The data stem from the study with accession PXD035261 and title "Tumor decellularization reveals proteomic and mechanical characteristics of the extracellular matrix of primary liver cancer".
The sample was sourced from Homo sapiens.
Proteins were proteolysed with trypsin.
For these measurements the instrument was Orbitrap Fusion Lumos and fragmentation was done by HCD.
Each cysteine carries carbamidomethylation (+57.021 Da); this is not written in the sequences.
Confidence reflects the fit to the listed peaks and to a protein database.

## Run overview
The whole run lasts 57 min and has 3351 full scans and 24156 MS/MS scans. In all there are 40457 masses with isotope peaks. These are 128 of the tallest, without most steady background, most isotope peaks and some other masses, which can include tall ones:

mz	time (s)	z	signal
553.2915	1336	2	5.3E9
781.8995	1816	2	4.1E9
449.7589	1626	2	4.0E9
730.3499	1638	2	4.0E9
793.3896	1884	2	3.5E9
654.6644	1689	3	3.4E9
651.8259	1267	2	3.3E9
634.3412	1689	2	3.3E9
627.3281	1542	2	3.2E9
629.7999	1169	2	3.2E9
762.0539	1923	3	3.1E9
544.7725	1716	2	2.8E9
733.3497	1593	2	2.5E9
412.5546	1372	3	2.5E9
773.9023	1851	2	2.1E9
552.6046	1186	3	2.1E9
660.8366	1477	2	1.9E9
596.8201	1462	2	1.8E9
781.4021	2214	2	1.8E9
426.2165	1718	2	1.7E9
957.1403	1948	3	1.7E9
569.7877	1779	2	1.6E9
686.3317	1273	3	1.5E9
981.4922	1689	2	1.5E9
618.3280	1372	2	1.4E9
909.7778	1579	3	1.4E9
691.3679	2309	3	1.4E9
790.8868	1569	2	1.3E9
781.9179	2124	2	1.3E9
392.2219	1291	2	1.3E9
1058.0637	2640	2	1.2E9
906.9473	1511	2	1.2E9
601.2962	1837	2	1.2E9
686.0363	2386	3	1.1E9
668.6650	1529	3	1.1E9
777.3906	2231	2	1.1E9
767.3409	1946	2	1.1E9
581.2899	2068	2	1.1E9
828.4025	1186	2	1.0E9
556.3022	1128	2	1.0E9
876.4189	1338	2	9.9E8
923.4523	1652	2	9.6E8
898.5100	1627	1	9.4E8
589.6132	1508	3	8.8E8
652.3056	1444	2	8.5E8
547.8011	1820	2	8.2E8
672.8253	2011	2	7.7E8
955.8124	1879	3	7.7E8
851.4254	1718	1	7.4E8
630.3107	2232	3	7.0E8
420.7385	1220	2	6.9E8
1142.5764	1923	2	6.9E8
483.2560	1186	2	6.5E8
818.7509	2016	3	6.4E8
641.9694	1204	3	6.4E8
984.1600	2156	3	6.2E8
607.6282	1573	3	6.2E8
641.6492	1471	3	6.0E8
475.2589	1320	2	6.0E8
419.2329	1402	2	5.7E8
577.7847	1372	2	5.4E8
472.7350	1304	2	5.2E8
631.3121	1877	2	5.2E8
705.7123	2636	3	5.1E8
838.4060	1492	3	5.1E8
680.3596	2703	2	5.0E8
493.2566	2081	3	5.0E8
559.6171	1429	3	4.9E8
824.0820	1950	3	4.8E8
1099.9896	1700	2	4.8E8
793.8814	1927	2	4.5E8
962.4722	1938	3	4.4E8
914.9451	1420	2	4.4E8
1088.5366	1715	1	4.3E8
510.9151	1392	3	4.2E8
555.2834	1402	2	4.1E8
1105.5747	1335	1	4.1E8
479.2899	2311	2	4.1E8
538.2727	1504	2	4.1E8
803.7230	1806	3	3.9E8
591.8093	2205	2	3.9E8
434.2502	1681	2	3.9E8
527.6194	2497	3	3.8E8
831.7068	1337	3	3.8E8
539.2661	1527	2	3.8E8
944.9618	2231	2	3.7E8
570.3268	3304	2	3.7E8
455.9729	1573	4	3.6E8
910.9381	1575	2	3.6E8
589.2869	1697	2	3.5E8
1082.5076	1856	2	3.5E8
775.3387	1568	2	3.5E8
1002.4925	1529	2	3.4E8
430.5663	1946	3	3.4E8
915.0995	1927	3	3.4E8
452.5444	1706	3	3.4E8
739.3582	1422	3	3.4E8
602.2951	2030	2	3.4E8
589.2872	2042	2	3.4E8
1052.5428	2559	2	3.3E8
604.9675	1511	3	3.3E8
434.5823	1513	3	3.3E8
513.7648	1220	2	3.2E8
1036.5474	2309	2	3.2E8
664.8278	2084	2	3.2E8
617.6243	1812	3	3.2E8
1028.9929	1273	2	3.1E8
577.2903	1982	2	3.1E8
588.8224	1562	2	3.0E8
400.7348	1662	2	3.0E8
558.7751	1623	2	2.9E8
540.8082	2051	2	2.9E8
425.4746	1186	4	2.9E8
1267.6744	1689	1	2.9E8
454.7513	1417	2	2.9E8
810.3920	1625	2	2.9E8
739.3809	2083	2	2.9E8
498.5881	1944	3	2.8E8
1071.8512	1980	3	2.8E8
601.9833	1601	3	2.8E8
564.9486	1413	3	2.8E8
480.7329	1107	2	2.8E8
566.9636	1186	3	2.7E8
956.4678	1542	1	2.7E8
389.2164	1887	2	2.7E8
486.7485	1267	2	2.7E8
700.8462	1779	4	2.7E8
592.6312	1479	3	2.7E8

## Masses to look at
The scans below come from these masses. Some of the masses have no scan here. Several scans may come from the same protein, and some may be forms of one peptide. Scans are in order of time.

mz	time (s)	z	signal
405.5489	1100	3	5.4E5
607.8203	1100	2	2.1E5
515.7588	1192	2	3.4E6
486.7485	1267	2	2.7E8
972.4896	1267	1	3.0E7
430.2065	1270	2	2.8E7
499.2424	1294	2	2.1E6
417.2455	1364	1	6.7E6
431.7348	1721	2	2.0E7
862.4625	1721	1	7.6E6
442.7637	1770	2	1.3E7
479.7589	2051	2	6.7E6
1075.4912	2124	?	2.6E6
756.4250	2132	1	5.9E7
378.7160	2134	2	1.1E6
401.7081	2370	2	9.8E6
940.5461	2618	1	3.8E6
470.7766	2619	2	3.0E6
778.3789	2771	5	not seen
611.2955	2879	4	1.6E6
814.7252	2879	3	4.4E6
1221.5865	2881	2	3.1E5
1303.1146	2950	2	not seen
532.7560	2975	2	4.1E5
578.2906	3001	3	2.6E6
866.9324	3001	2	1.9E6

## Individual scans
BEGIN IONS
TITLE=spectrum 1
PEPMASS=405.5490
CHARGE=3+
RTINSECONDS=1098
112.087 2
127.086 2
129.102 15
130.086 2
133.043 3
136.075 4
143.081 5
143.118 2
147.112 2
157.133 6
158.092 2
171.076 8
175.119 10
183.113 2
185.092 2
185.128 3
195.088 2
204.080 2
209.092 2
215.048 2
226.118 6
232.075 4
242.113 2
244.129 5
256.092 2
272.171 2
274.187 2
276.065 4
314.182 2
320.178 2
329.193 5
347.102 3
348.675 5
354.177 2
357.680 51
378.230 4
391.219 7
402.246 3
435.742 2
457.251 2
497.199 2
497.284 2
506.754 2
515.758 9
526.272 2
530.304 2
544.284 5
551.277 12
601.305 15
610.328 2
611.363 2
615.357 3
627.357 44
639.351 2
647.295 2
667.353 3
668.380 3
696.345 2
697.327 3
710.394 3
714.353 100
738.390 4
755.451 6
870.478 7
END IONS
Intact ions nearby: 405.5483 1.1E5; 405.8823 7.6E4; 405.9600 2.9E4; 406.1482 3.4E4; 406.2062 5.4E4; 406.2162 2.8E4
Peaks accounted for:
immonium R-NH3 112.087
immonium C(cam) 133.043
a2 157.133
y1-NH3 158.092
y1 175.119
b2 185.128
y2 274.187
y5^2 314.182
int(ACD) 347.102
int(PQQ) 354.177
y6^2 378.230
y3 402.246
y7^2 435.742
y8-H2O^2 506.754
y8^2 515.758
y4 530.304
y9^2 551.277
y5-NH3 610.328
y5 627.357
y6 755.451
y7 870.478
What it could be:
  IACDKPQQVR: very strong
Source protein: Collagen alpha-2(VI) chain (COL6A2, P12110)

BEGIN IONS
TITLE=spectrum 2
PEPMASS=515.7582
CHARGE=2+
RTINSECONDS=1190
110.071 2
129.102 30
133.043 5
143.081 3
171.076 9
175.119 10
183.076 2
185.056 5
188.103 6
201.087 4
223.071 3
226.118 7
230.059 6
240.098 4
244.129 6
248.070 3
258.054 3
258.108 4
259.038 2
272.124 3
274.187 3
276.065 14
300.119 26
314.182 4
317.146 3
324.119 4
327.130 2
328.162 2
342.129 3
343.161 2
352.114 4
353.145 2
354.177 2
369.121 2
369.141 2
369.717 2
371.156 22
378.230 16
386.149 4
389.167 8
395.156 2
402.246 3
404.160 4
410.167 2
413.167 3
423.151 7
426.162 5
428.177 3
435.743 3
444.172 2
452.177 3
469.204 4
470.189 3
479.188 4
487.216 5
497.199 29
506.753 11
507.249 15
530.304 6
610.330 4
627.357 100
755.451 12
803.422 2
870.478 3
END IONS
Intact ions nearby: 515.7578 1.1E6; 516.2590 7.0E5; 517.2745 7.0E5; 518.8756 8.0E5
Compared with scan 1, the neutral mass is about 184.12 Da lighter. The peaks in common include scan 1's y3, y4, y5, y5^2, y6, y6^2, y7 and y7^2.
Peaks accounted for:
a1 133.043
y1 175.119
int(PQ) 226.118
int(DK) 244.129
a2 248.070
b2-H2O 258.054
y2 274.187
b2 276.065
y5^2 314.182
int(PQQ) 354.177
y6-NH3^2 369.717
y6^2 378.230
b3-H2O 386.149
y3 402.246
b3 404.160
y7^2 435.743
precursor-H2O^2 506.753
precursor-NH3^2 507.249
y4 530.304
y5-NH3 610.330
y5 627.357
y6 755.451
y7 870.478
What it could be:
  CDKPQQVR: very strong
Source protein: Collagen alpha-2(VI) chain (COL6A2, P12110)

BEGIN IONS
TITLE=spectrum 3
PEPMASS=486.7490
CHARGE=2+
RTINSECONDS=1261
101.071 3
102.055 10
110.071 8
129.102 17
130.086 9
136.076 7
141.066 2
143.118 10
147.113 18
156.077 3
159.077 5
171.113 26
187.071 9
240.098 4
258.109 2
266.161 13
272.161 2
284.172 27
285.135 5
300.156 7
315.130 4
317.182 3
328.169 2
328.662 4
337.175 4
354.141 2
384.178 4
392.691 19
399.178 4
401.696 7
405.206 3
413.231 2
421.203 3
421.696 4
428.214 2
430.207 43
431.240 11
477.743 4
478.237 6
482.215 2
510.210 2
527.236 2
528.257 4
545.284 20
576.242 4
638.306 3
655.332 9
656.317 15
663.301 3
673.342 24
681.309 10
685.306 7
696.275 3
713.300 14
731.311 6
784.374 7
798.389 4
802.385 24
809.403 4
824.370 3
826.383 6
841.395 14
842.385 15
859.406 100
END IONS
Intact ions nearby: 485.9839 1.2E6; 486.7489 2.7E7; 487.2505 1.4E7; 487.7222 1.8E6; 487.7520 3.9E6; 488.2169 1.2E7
Peaks accounted for:
immonium Q 101.071
immonium E 102.055
immonium H 110.071
y1-H2O 129.102
y1-NH3 130.086
a2 143.118
y1 147.113
int(GE-CO) 159.077
b2 171.113
int(GE) 187.071
int(EQ-H2O) 240.098
int(EQ) 258.109
y2-H2O 266.161
a3 272.161
y2 284.172
int(FH) 285.135
b3 300.156
int(GEQ) 315.130
y5-NH3^2 328.662
y5^2 337.175
y6-H2O^2 392.691
int(NFH) 399.178
y6^2 401.696
y3-H2O 413.231
y7-H2O^2 421.203
y7-NH3^2 421.696
b4 428.214
y7^2 430.207
y3 431.240
precursor-H2O^2 477.743
precursor-NH3^2 478.237
int(QNFH) 527.236
y4-NH3 528.257
y4 545.284
y5-NH3 656.317
y5 673.342
y6-H2O 784.374
a7 798.389
y6 802.385
b7 826.383
y7-H2O 841.395
y7-NH3 842.385
y7 859.406
What it could be:
  LGEQNFHK: very strong
Source protein: Collagen alpha-2(VI) chain (COL6A2, P12110)

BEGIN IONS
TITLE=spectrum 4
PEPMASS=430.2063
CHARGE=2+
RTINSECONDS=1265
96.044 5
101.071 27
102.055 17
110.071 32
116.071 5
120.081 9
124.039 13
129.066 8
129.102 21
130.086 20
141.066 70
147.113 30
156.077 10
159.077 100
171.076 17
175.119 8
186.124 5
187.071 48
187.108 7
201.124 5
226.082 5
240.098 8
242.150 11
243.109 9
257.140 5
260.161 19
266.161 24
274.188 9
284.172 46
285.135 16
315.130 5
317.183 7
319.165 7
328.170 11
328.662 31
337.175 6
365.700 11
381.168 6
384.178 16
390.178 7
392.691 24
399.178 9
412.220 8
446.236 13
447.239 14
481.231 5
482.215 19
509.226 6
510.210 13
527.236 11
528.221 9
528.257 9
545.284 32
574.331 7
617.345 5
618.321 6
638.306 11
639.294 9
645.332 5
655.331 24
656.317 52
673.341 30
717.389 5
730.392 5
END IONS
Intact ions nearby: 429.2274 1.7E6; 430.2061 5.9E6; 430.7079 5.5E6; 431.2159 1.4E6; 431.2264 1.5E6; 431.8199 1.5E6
Relative to scan 3, this peptide measures about 113.09 Da lighter. Shared peaks include that scan's y1, y2, y4, y5 and y5^2. Shifted by that mass: scan 3's b3 to 187.071 (b2 here), b4 to 315.130 (b3 here).
Peaks accounted for:
immonium Q 101.071
immonium E 102.055
immonium H 110.071
immonium F 120.081
y1-H2O 129.102
y1-NH3 130.086
y1 147.113
a2 159.077
b2 187.071
int(QN) 243.109
int(FH-CO) 257.140
y2-H2O 266.161
y2 284.172
int(FH) 285.135
b3 315.130
y5-NH3^2 328.662
y5^2 337.175
int(QNF) 390.178
y6-H2O^2 392.691
int(NFH) 399.178
int(QNFH) 527.236
y4-NH3 528.257
y4 545.284
y5-NH3 656.317
y5 673.341
What it could be:
  GEQNFHK: strong
Source protein: Collagen alpha-2(VI) chain (COL6A2, P12110)

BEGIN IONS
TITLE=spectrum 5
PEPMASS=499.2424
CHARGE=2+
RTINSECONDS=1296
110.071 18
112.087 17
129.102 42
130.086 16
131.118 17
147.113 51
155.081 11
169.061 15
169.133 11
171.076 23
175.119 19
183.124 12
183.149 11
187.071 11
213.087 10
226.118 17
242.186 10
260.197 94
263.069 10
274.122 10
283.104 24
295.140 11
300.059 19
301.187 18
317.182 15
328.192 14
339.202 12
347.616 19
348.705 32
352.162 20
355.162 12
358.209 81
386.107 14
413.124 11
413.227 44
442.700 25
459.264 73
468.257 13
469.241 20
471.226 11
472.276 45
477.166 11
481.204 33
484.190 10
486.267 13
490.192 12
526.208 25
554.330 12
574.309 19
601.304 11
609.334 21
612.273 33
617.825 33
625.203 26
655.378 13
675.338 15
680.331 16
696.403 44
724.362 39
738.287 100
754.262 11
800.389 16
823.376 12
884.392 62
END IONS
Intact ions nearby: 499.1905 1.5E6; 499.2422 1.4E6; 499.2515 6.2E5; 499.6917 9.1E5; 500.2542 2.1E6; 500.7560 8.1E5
Peaks accounted for:
immonium H 110.071
y1-H2O 129.102
y1-NH3 130.086
y1 147.113
y2-H2O 242.186
y2 260.197
b2 274.122
int(CDH) 413.124
y7^2 442.700
y4 472.276
b4 526.208
y5 609.334
y6 724.362
b6 738.287
y7 884.392
What it could be:
  ICDHPDIK: very strong
Source protein: Methylmalonate-semialdehyde/malonate-semialdehyde dehydrogenase [acylating], mitochondrial (ALDH6A1, Q02252)

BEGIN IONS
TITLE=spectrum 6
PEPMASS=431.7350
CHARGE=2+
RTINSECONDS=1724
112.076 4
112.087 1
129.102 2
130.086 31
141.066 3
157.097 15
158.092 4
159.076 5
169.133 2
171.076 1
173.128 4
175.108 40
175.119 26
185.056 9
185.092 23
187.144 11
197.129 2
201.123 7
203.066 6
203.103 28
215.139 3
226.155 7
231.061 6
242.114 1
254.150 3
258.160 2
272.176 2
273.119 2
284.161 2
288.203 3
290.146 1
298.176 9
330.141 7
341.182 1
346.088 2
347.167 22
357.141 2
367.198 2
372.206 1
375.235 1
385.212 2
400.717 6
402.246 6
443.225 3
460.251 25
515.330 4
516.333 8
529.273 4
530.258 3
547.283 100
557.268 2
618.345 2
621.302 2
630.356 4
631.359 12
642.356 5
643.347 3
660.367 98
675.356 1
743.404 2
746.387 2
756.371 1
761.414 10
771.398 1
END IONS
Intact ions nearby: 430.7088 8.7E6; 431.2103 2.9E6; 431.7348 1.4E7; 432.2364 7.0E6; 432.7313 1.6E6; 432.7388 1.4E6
Peaks accounted for:
immonium R-NH3 112.087
y1-NH3 158.092
int(LS-CO) 173.128
a2 175.108
y1 175.119
b2-H2O 185.092
int(TL-CO) 187.144
int(TL-H2O) 197.129
int(LS) 201.123
b2 203.103
int(TL) 215.139
y2-NH3 273.119
y2 290.146
b3-H2O 298.176
y3-NH3 330.141
y3 347.167
y7-H2O^2 372.206
b4-H2O 385.212
y4-NH3 443.225
y4 460.251
y5-H2O 529.273
y5-NH3 530.258
y5 547.283
y6-H2O 642.356
y6-NH3 643.347
y6 660.367
y7-H2O 743.404
y7 761.414
What it could be:
  TTLSLGDR: very strong
Source protein: Collagen alpha-2(VI) chain (COL6A2, P12110)

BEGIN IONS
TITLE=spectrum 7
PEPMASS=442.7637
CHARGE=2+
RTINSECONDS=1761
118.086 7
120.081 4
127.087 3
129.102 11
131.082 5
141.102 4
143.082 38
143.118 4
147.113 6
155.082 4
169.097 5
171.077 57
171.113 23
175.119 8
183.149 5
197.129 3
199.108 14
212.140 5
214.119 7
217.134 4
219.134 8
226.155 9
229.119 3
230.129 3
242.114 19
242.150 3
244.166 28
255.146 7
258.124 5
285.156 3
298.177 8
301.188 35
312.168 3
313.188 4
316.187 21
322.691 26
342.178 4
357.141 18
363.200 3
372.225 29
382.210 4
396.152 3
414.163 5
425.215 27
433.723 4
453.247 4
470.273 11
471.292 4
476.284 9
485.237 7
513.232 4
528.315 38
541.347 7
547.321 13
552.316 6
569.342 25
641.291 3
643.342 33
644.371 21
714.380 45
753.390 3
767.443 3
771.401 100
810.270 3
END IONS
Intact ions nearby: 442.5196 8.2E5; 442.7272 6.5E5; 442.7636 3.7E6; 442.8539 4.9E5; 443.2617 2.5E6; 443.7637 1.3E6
Peaks accounted for:
y1 118.086
y2 219.134
y3-H2O 298.177
y3 316.187
b4-NH3 453.247
b4 470.273
a5 541.347
b5-NH3 552.316
b5 569.342
b7 767.443
What it could be:
  KQNVVPTV: weak
Source protein: Collagen alpha-2(VI) chain (COL6A2, P12110), if the peptide is right

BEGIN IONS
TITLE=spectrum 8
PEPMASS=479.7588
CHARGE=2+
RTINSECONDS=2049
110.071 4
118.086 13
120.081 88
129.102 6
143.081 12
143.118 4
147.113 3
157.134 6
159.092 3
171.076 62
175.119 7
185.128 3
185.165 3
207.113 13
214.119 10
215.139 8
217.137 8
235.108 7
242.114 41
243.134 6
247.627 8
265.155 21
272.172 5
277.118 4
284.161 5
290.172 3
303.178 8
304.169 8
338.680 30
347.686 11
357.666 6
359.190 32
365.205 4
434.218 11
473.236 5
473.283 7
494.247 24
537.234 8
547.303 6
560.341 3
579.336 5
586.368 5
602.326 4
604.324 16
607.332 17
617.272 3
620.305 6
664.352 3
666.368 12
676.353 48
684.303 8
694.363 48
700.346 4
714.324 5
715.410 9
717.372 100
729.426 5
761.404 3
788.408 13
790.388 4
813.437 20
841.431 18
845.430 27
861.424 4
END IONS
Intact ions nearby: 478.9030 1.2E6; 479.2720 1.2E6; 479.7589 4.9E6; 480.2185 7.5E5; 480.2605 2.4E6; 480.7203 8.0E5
Peaks accounted for:
immonium H 110.071
y1 118.086
immonium F 120.081
b4^2 247.627
y2 265.155
b5^2 304.169
b6-H2O^2 338.680
b6^2 347.686
b3 365.205
b4 494.247
a5 579.336
b5 607.332
a6 666.368
b6-H2O 676.353
b6 694.363
a7 813.437
b7 841.431
What it could be:
  RHAELSFV: strong
Source protein: Collagen alpha-2(VI) chain (COL6A2, P12110)

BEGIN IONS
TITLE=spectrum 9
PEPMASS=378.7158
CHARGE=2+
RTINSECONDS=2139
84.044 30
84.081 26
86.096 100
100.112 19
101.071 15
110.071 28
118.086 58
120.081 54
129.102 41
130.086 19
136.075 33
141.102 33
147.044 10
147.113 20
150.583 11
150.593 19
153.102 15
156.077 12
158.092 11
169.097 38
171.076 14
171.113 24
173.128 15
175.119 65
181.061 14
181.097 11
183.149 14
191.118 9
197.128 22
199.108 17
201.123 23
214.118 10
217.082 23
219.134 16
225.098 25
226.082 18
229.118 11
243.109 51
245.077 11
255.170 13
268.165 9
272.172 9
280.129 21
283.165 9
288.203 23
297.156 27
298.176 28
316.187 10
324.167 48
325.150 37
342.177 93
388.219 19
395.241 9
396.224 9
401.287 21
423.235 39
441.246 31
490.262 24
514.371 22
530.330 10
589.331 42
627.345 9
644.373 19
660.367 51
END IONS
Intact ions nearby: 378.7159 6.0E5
Peaks accounted for:
immonium Q-NH3 84.044
a1 101.071
y1 118.086
y2-H2O 201.123
y2 219.134
b2-H2O 225.098
b2-NH3 226.082
b2 243.109
y3-H2O 298.176
y3 316.187
b3-H2O 324.167
b3-NH3 325.150
b3 342.177
b4-H2O 423.235
b4 441.246
What it could be:
  QNVVPTV: very strong
Source protein: Collagen alpha-2(VI) chain (COL6A2, P12110)

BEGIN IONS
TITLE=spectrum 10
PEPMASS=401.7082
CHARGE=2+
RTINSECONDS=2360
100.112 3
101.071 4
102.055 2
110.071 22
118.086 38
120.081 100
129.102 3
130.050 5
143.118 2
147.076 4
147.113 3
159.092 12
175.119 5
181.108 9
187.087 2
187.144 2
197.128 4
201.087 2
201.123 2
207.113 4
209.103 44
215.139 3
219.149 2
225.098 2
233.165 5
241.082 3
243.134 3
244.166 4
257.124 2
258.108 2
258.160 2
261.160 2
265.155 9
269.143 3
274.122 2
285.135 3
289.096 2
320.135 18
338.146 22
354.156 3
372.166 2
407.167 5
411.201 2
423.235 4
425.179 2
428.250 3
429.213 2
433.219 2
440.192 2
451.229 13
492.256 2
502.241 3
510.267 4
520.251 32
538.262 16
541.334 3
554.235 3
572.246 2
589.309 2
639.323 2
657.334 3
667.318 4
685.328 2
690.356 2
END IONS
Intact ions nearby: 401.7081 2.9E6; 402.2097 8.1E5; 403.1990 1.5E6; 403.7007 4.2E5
Compared with scan 8, this peptide measures about 156.10 Da lighter. The peaks in common include that scan's y1 and y2. Shifted by that mass: that scan's b3 to 209.103 (b2 here), b4 to 338.146 (b3 here), b5 to 451.229 (b4 here), b6 to 538.262 (b5 here), b7 to 685.328 (b6 here).
Peaks accounted for:
immonium E 102.055
immonium H 110.071
y1 118.086
immonium F 120.081
a2 181.108
int(AE) 201.087
int(LS) 201.123
b2 209.103
int(EL-CO) 215.139
int(EL) 243.134
y2 265.155
b3-H2O 320.135
b3 338.146
a4 423.235
b4-H2O 433.219
b4 451.229
a5 510.267
b5-H2O 520.251
b5 538.262
a6 657.334
b6-H2O 667.318
b6 685.328
What it could be:
  HAELSFV: strong
Source protein: Collagen alpha-2(VI) chain (COL6A2, P12110)

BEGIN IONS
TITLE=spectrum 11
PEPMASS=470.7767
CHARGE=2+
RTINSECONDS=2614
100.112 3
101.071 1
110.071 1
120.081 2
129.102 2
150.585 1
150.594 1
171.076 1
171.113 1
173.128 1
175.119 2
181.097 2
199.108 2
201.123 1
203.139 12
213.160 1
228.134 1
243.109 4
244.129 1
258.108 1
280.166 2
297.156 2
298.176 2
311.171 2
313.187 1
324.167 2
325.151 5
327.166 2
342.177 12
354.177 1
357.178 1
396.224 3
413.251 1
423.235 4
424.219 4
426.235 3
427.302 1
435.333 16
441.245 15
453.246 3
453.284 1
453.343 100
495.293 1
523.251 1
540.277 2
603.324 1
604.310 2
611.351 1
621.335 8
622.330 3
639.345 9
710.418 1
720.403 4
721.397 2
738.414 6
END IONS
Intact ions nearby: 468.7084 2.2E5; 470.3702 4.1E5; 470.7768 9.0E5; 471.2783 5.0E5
Relative to scan 9, the neutral mass is about 184.12 Da heavier. The peaks in common include that scan's b2, b3 and b4.
Peaks accounted for:
a1 101.071
y2 203.139
b2 243.109
int(VPT-H2O) 280.166
int(VPT) 298.176
int(NVV) 313.187
b3-H2O 324.167
b3-NH3 325.151
b3 342.177
a4 413.251
b4-H2O 423.235
b4-NH3 424.219
b4 441.245
a6 611.351
b6-H2O 621.335
b6 639.345
a7 710.418
b7-H2O 720.403
b7 738.414
What it could be:
  QNVVPTVLA: very strong
Source protein: Collagen alpha-2(VI) chain (COL6A2, P12110)

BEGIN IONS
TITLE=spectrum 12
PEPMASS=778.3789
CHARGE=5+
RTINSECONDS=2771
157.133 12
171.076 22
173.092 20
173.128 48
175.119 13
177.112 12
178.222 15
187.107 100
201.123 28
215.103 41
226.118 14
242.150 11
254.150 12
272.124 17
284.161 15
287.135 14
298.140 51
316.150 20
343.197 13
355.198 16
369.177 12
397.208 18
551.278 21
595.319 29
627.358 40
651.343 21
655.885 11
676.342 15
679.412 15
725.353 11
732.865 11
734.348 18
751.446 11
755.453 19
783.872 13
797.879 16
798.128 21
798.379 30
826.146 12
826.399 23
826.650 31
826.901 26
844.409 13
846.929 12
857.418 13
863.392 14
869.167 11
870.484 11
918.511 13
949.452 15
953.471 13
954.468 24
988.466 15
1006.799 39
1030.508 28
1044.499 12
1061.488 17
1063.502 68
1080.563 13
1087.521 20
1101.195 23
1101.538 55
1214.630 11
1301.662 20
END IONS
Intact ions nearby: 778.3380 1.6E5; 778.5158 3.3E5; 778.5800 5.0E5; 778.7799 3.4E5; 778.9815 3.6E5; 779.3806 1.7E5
Compared with scan 1, the neutral mass is about 2673.23 Da heavier. The peaks in common include scan 1's y1, y5, y6 and y9^2.
Peaks accounted for:
int(TA) 173.092
int(VT-CO) 173.128
y1 175.119
a2 187.107
int(VT) 201.123
b2 215.103
int(PQ) 226.118
int(AIG) 242.150
b3-H2O 298.140
b3 316.150
int(TAIG) 343.197
b4-H2O 397.208
y9^2 551.278
y5 627.358
y11^2 651.343
y18^3 725.353
y12^2 732.865
y6 755.453
b9 870.484
y23^3 949.452
b26^3 953.471
y16^2 954.468
b27^3 1006.799
y8 1030.508
y26^3 1044.499
y27^3 1063.502
y18^2 1087.521
y28^3 1101.195
y9 1101.538
y10 1214.630
y11 1301.662
What it could be:
  DVTVTAIGIGDMFHEKHESENLYSIACDKPQQVR: very strong
Source protein: Collagen alpha-2(VI) chain (COL6A2, P12110)

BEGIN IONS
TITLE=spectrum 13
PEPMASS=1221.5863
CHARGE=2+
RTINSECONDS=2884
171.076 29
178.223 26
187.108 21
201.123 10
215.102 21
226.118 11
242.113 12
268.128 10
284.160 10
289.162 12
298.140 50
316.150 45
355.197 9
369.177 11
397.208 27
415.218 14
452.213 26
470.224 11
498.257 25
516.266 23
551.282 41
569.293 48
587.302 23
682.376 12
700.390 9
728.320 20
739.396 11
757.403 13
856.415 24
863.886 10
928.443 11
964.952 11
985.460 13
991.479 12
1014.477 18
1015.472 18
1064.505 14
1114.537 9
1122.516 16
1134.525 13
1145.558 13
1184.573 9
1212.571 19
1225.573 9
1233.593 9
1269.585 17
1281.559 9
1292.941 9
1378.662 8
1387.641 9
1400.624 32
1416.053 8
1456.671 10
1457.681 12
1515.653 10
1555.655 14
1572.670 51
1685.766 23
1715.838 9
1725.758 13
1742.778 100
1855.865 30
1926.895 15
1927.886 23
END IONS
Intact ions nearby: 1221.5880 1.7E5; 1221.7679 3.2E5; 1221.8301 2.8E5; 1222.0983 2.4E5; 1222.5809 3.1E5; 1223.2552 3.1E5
Peaks accounted for:
a2 187.108
int(VT) 201.123
b2 215.102
b3-H2O 298.140
b3 316.150
b4-H2O 397.208
b4 415.218
b5-H2O 498.257
b5 516.266
b6-H2O 569.293
b6 587.302
b7-H2O 682.376
b7 700.390
y6 728.320
b8-H2O 739.396
b8 757.403
y7 856.415
y16^2 928.443
y8 985.460
y18^2 1014.477
y20^2 1114.537
y9 1122.516
precursor-H2O^2 1212.571
y10 1269.585
y11 1400.624
y12 1515.653
y13-NH3 1555.655
y13 1572.670
y14 1685.766
y15-NH3 1725.758
y15 1742.778
y16 1855.865
y17 1926.895
y17 M+1 1927.886
What it could be:
  DVTVTAIGIGDMFHEKHESENL: very strong
Source protein: Collagen alpha-2(VI) chain (COL6A2, P12110)

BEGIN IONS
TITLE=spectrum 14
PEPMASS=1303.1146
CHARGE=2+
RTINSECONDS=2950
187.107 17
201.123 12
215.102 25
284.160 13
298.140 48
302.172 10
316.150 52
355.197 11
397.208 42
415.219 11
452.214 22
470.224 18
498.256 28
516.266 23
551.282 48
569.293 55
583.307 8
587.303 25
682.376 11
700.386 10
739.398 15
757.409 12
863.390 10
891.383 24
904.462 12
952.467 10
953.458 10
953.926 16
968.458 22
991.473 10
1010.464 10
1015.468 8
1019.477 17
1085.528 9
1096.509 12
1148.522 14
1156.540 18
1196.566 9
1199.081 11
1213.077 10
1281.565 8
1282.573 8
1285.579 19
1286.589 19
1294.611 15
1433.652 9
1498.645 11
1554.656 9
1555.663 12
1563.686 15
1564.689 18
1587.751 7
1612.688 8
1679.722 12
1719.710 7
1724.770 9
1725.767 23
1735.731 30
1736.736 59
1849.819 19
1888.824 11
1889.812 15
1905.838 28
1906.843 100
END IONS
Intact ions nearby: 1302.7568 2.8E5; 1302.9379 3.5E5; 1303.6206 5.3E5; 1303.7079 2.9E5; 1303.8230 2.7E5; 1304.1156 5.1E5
Compared with scan 13, the neutral mass is about 163.06 Da heavier. The peaks in common include that scan's b2, b3, b4, b5, b6, b7 and b8. Moved by the same mass: that scan's y6 to 891.383 (y7 here), y7 to 1019.477 (y8 here), y8 to 1148.522 (y9 here), y9 to 1285.579 (y10 here), y11 to 1563.686 (y12 here).
Peaks accounted for:
a2 187.107
int(VT) 201.123
b2 215.102
int(TVT-H2O) 284.160
b3-H2O 298.140
int(TVT) 302.172
b3 316.150
b4-H2O 397.208
b4 415.219
b5-H2O 498.256
b5 516.266
b6-H2O 569.293
b6 587.303
b7-H2O 682.376
b7 700.386
b8-H2O 739.398
b8 757.409
y7 891.383
y8 1019.477
y9 1148.522
y10 1285.579
y10 M+1 1286.589
precursor-NH3^2 1294.611
y12 1563.686
y12 M+1 1564.689
y14 1735.731
y14 M+1 1736.736
y16-NH3 1888.824
y16-NH3 M+1 1889.812
y16 1905.838
What it could be:
  DVTVTAIGIGDMFHEKHESENLY: very strong
Source protein: Collagen alpha-2(VI) chain (COL6A2, P12110)

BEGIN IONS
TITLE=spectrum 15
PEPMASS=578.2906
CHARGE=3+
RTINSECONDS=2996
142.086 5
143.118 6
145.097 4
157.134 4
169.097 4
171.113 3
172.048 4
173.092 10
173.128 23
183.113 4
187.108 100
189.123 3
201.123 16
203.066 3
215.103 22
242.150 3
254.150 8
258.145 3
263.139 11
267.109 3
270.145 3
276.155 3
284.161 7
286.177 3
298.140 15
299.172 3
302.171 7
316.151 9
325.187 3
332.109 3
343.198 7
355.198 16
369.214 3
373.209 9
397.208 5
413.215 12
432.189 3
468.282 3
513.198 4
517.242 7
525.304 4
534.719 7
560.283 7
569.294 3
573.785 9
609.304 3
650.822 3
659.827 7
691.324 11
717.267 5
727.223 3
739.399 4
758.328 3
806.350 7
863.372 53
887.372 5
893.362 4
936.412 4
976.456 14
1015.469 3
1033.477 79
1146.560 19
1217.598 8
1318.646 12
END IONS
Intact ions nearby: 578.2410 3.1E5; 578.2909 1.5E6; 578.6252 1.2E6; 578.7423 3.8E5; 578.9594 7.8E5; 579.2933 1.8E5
Relative to scan 13, this peptide measures about 709.31 Da lighter. Recurring here: that scan's b2 and b3. Shifted by that mass: that scan's y8 to 276.155 (y2 here), y9 to 413.215 (y3 here), y10 to 560.283 (y4 here), y11 to 691.324 (y5 here), y12 to 806.350 (y6 here).
Peaks accounted for:
int(IG-CO) 143.118
int(TA-CO) 145.097
int(IG) 171.113
int(TA) 173.092
int(VT-CO) 173.128
int(VT-H2O) 183.113
a2 187.108
int(VT) 201.123
b2 215.103
int(AIG) 242.150
y2-H2O 258.145
int(HE) 267.109
y2 276.155
int(TVT-H2O) 284.161
int(TAI) 286.177
b3-H2O 298.140
int(TVT) 302.171
b3 316.151
int(TAIG) 343.198
int(TVTA) 373.209
b4-H2O 397.208
y3 413.215
y7^2 432.189
y9^2 517.242
y4 560.283
b6-H2O 569.294
y10^2 573.785
y11^2 609.304
y12-H2O^2 650.822
y12^2 659.827
y5 691.324
b8-H2O 739.399
y6 806.350
y7 863.372
y8 976.456
y9-H2O 1015.469
y9 1033.477
y10 1146.560
y11 1217.598
y12 1318.646
What it could be:
  DVTVTAIGIGDMFHEK: very strong
Source protein: Collagen alpha-2(VI) chain (COL6A2, P12110)

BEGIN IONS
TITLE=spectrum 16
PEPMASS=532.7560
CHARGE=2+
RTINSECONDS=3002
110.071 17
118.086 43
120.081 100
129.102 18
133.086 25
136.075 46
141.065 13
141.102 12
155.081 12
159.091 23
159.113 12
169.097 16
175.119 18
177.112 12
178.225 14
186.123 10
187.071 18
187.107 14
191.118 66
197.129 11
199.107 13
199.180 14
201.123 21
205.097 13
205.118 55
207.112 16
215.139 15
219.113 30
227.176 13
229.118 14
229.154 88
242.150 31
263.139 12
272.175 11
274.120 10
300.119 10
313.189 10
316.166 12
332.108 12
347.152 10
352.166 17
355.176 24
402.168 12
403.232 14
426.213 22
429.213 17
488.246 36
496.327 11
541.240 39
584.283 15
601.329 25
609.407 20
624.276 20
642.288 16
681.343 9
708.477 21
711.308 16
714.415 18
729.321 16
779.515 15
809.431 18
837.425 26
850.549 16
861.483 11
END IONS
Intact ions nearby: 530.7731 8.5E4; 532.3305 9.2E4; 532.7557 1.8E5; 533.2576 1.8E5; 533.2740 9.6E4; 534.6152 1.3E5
Peaks accounted for:
y1 118.086
immonium F 120.081
immonium W 159.091
y2-H2O 187.107
a2 191.118
y2 205.118
b2 219.113
b3 316.166
int(PAW) 355.176
int(PAWA) 426.213
int(PAWAD) 541.240
int(PAWADT) 642.288
What it could be:
  AFPAWADTSV: very weak
Source protein: Methylmalonate-semialdehyde/malonate-semialdehyde dehydrogenase [acylating], mitochondrial (ALDH6A1, Q02252), if the peptide is right

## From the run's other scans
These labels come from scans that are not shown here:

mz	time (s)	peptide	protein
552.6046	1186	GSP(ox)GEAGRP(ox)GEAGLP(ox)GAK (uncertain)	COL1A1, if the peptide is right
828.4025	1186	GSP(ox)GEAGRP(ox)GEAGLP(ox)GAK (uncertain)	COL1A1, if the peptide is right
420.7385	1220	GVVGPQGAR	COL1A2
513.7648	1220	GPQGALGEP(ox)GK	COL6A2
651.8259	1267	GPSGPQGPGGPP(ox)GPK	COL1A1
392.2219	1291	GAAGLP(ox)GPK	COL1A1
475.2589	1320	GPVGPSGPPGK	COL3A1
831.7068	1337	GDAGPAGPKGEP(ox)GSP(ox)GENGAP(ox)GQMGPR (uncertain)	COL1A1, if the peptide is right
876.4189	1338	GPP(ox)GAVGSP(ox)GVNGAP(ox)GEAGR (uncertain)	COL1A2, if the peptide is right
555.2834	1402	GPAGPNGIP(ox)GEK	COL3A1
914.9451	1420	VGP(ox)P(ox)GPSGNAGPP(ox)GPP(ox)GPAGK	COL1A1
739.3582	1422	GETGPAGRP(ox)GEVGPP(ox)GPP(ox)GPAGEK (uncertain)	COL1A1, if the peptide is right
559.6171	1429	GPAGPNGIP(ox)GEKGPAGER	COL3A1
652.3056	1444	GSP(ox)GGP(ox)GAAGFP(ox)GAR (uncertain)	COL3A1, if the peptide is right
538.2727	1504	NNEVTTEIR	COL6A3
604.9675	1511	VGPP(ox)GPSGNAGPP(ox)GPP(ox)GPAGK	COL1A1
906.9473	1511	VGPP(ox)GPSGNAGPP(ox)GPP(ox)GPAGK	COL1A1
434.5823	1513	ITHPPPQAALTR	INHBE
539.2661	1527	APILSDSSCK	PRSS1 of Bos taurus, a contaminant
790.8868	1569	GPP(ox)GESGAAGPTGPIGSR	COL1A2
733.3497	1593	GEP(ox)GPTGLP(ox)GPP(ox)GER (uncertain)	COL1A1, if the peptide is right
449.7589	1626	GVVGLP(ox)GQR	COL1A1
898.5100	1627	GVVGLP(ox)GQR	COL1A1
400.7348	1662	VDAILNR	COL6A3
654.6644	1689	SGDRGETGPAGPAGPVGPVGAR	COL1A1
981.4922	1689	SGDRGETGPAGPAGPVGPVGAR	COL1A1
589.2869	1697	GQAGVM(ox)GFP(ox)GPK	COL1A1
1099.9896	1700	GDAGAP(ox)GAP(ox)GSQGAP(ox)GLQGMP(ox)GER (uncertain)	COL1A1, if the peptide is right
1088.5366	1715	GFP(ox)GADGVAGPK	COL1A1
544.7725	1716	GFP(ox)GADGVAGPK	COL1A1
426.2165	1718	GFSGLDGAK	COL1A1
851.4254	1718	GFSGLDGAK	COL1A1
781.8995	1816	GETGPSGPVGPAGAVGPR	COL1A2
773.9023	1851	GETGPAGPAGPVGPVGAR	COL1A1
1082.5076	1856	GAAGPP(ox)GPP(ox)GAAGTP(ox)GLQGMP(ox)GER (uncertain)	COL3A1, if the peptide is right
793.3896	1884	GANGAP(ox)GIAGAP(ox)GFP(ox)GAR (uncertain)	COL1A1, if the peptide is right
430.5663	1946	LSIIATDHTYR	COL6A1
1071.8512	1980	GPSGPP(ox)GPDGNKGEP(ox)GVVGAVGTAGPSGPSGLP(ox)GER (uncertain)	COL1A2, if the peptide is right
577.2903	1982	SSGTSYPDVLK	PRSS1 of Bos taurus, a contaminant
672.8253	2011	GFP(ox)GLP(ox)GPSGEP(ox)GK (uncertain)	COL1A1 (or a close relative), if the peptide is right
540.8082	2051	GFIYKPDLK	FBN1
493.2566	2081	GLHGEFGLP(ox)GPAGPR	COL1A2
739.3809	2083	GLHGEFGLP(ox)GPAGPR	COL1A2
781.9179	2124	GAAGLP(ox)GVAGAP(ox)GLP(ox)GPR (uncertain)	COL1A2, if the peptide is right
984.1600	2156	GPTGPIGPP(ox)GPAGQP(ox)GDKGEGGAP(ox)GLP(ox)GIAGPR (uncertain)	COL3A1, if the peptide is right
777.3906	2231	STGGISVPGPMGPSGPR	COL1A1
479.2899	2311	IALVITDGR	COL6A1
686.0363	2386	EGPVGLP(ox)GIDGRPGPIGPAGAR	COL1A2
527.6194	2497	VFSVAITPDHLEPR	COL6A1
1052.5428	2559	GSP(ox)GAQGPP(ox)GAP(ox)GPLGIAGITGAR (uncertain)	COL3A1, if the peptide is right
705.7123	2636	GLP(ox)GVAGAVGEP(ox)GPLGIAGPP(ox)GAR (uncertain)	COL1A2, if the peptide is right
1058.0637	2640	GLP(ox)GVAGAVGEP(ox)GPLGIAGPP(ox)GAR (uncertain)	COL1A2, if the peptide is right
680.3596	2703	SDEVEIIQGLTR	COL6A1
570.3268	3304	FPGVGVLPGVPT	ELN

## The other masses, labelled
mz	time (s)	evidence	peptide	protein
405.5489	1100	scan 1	IACDKPQQVR	COL6A2
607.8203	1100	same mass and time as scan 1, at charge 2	IACDKPQQVR	COL6A2
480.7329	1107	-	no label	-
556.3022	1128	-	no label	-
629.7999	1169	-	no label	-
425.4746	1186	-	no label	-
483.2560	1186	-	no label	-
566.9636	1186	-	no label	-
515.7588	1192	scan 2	CDKPQQVR	COL6A2
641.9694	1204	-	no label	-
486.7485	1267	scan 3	LGEQNFHK	COL6A2
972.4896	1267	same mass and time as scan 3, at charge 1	LGEQNFHK	COL6A2
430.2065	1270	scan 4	GEQNFHK	COL6A2
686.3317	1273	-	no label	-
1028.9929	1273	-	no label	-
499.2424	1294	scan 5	ICDHPDIK	ALDH6A1
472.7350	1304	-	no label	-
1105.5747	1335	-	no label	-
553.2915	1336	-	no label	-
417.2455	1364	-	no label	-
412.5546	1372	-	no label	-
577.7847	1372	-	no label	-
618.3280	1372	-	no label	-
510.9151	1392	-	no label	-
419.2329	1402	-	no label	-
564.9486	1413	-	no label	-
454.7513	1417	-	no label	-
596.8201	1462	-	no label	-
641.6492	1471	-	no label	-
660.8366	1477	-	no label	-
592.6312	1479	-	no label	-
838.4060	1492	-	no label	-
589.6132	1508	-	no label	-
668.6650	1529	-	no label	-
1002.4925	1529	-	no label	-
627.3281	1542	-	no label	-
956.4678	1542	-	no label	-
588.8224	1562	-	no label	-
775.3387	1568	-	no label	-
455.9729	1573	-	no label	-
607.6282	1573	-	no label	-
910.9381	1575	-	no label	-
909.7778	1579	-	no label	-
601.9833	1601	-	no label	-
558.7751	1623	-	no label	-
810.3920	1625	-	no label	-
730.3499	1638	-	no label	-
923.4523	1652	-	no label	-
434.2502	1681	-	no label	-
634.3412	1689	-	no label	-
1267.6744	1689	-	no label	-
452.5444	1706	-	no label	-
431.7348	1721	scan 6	TTLSLGDR	COL6A2
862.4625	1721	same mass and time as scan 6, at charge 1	TTLSLGDR	COL6A2
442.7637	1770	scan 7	KQNVVPTV (uncertain)	COL6A2, if the peptide is right
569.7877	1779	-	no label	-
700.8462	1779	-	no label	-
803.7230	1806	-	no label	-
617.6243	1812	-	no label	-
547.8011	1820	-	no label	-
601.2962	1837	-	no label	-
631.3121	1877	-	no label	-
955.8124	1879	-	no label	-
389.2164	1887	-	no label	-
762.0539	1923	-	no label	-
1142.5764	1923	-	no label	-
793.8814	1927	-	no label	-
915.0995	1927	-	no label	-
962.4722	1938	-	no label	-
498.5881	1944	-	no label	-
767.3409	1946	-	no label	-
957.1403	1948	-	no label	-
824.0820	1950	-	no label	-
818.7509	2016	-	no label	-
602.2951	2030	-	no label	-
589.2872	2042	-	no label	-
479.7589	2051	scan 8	RHAELSFV	COL6A2
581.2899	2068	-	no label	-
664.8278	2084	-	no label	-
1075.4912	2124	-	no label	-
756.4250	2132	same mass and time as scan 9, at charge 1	QNVVPTV	COL6A2
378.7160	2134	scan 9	QNVVPTV	COL6A2
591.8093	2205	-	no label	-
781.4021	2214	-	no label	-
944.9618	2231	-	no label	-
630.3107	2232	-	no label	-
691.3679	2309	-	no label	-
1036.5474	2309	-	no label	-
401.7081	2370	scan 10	HAELSFV	COL6A2
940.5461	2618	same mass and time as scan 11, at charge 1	QNVVPTVLA	COL6A2
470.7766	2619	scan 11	QNVVPTVLA	COL6A2
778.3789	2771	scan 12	DVTVTAIGIGDMFHEKHESENLYSIACDKPQQVR	COL6A2
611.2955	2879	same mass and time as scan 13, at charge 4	DVTVTAIGIGDMFHEKHESENL	COL6A2
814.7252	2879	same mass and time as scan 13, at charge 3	DVTVTAIGIGDMFHEKHESENL	COL6A2
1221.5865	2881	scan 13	DVTVTAIGIGDMFHEKHESENL	COL6A2
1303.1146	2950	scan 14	DVTVTAIGIGDMFHEKHESENLY	COL6A2
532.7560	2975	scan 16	AFPAWADTSV (only a guess)	ALDH6A1, if the peptide is right
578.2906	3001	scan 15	DVTVTAIGIGDMFHEK	COL6A2
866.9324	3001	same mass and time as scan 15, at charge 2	DVTVTAIGIGDMFHEK	COL6A2

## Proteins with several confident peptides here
- Scans 1, 2, 3, 4, 6, 8, 9, 10, 11, 12, 13, 14 and 15: 13 peptides of Collagen alpha-2(VI) chain (COL6A2, P12110). These scans cover residues 751-784, 844-851, 938-945, 967-975 and 986-993 of its 1019 residues. Scan 7 may belong here too.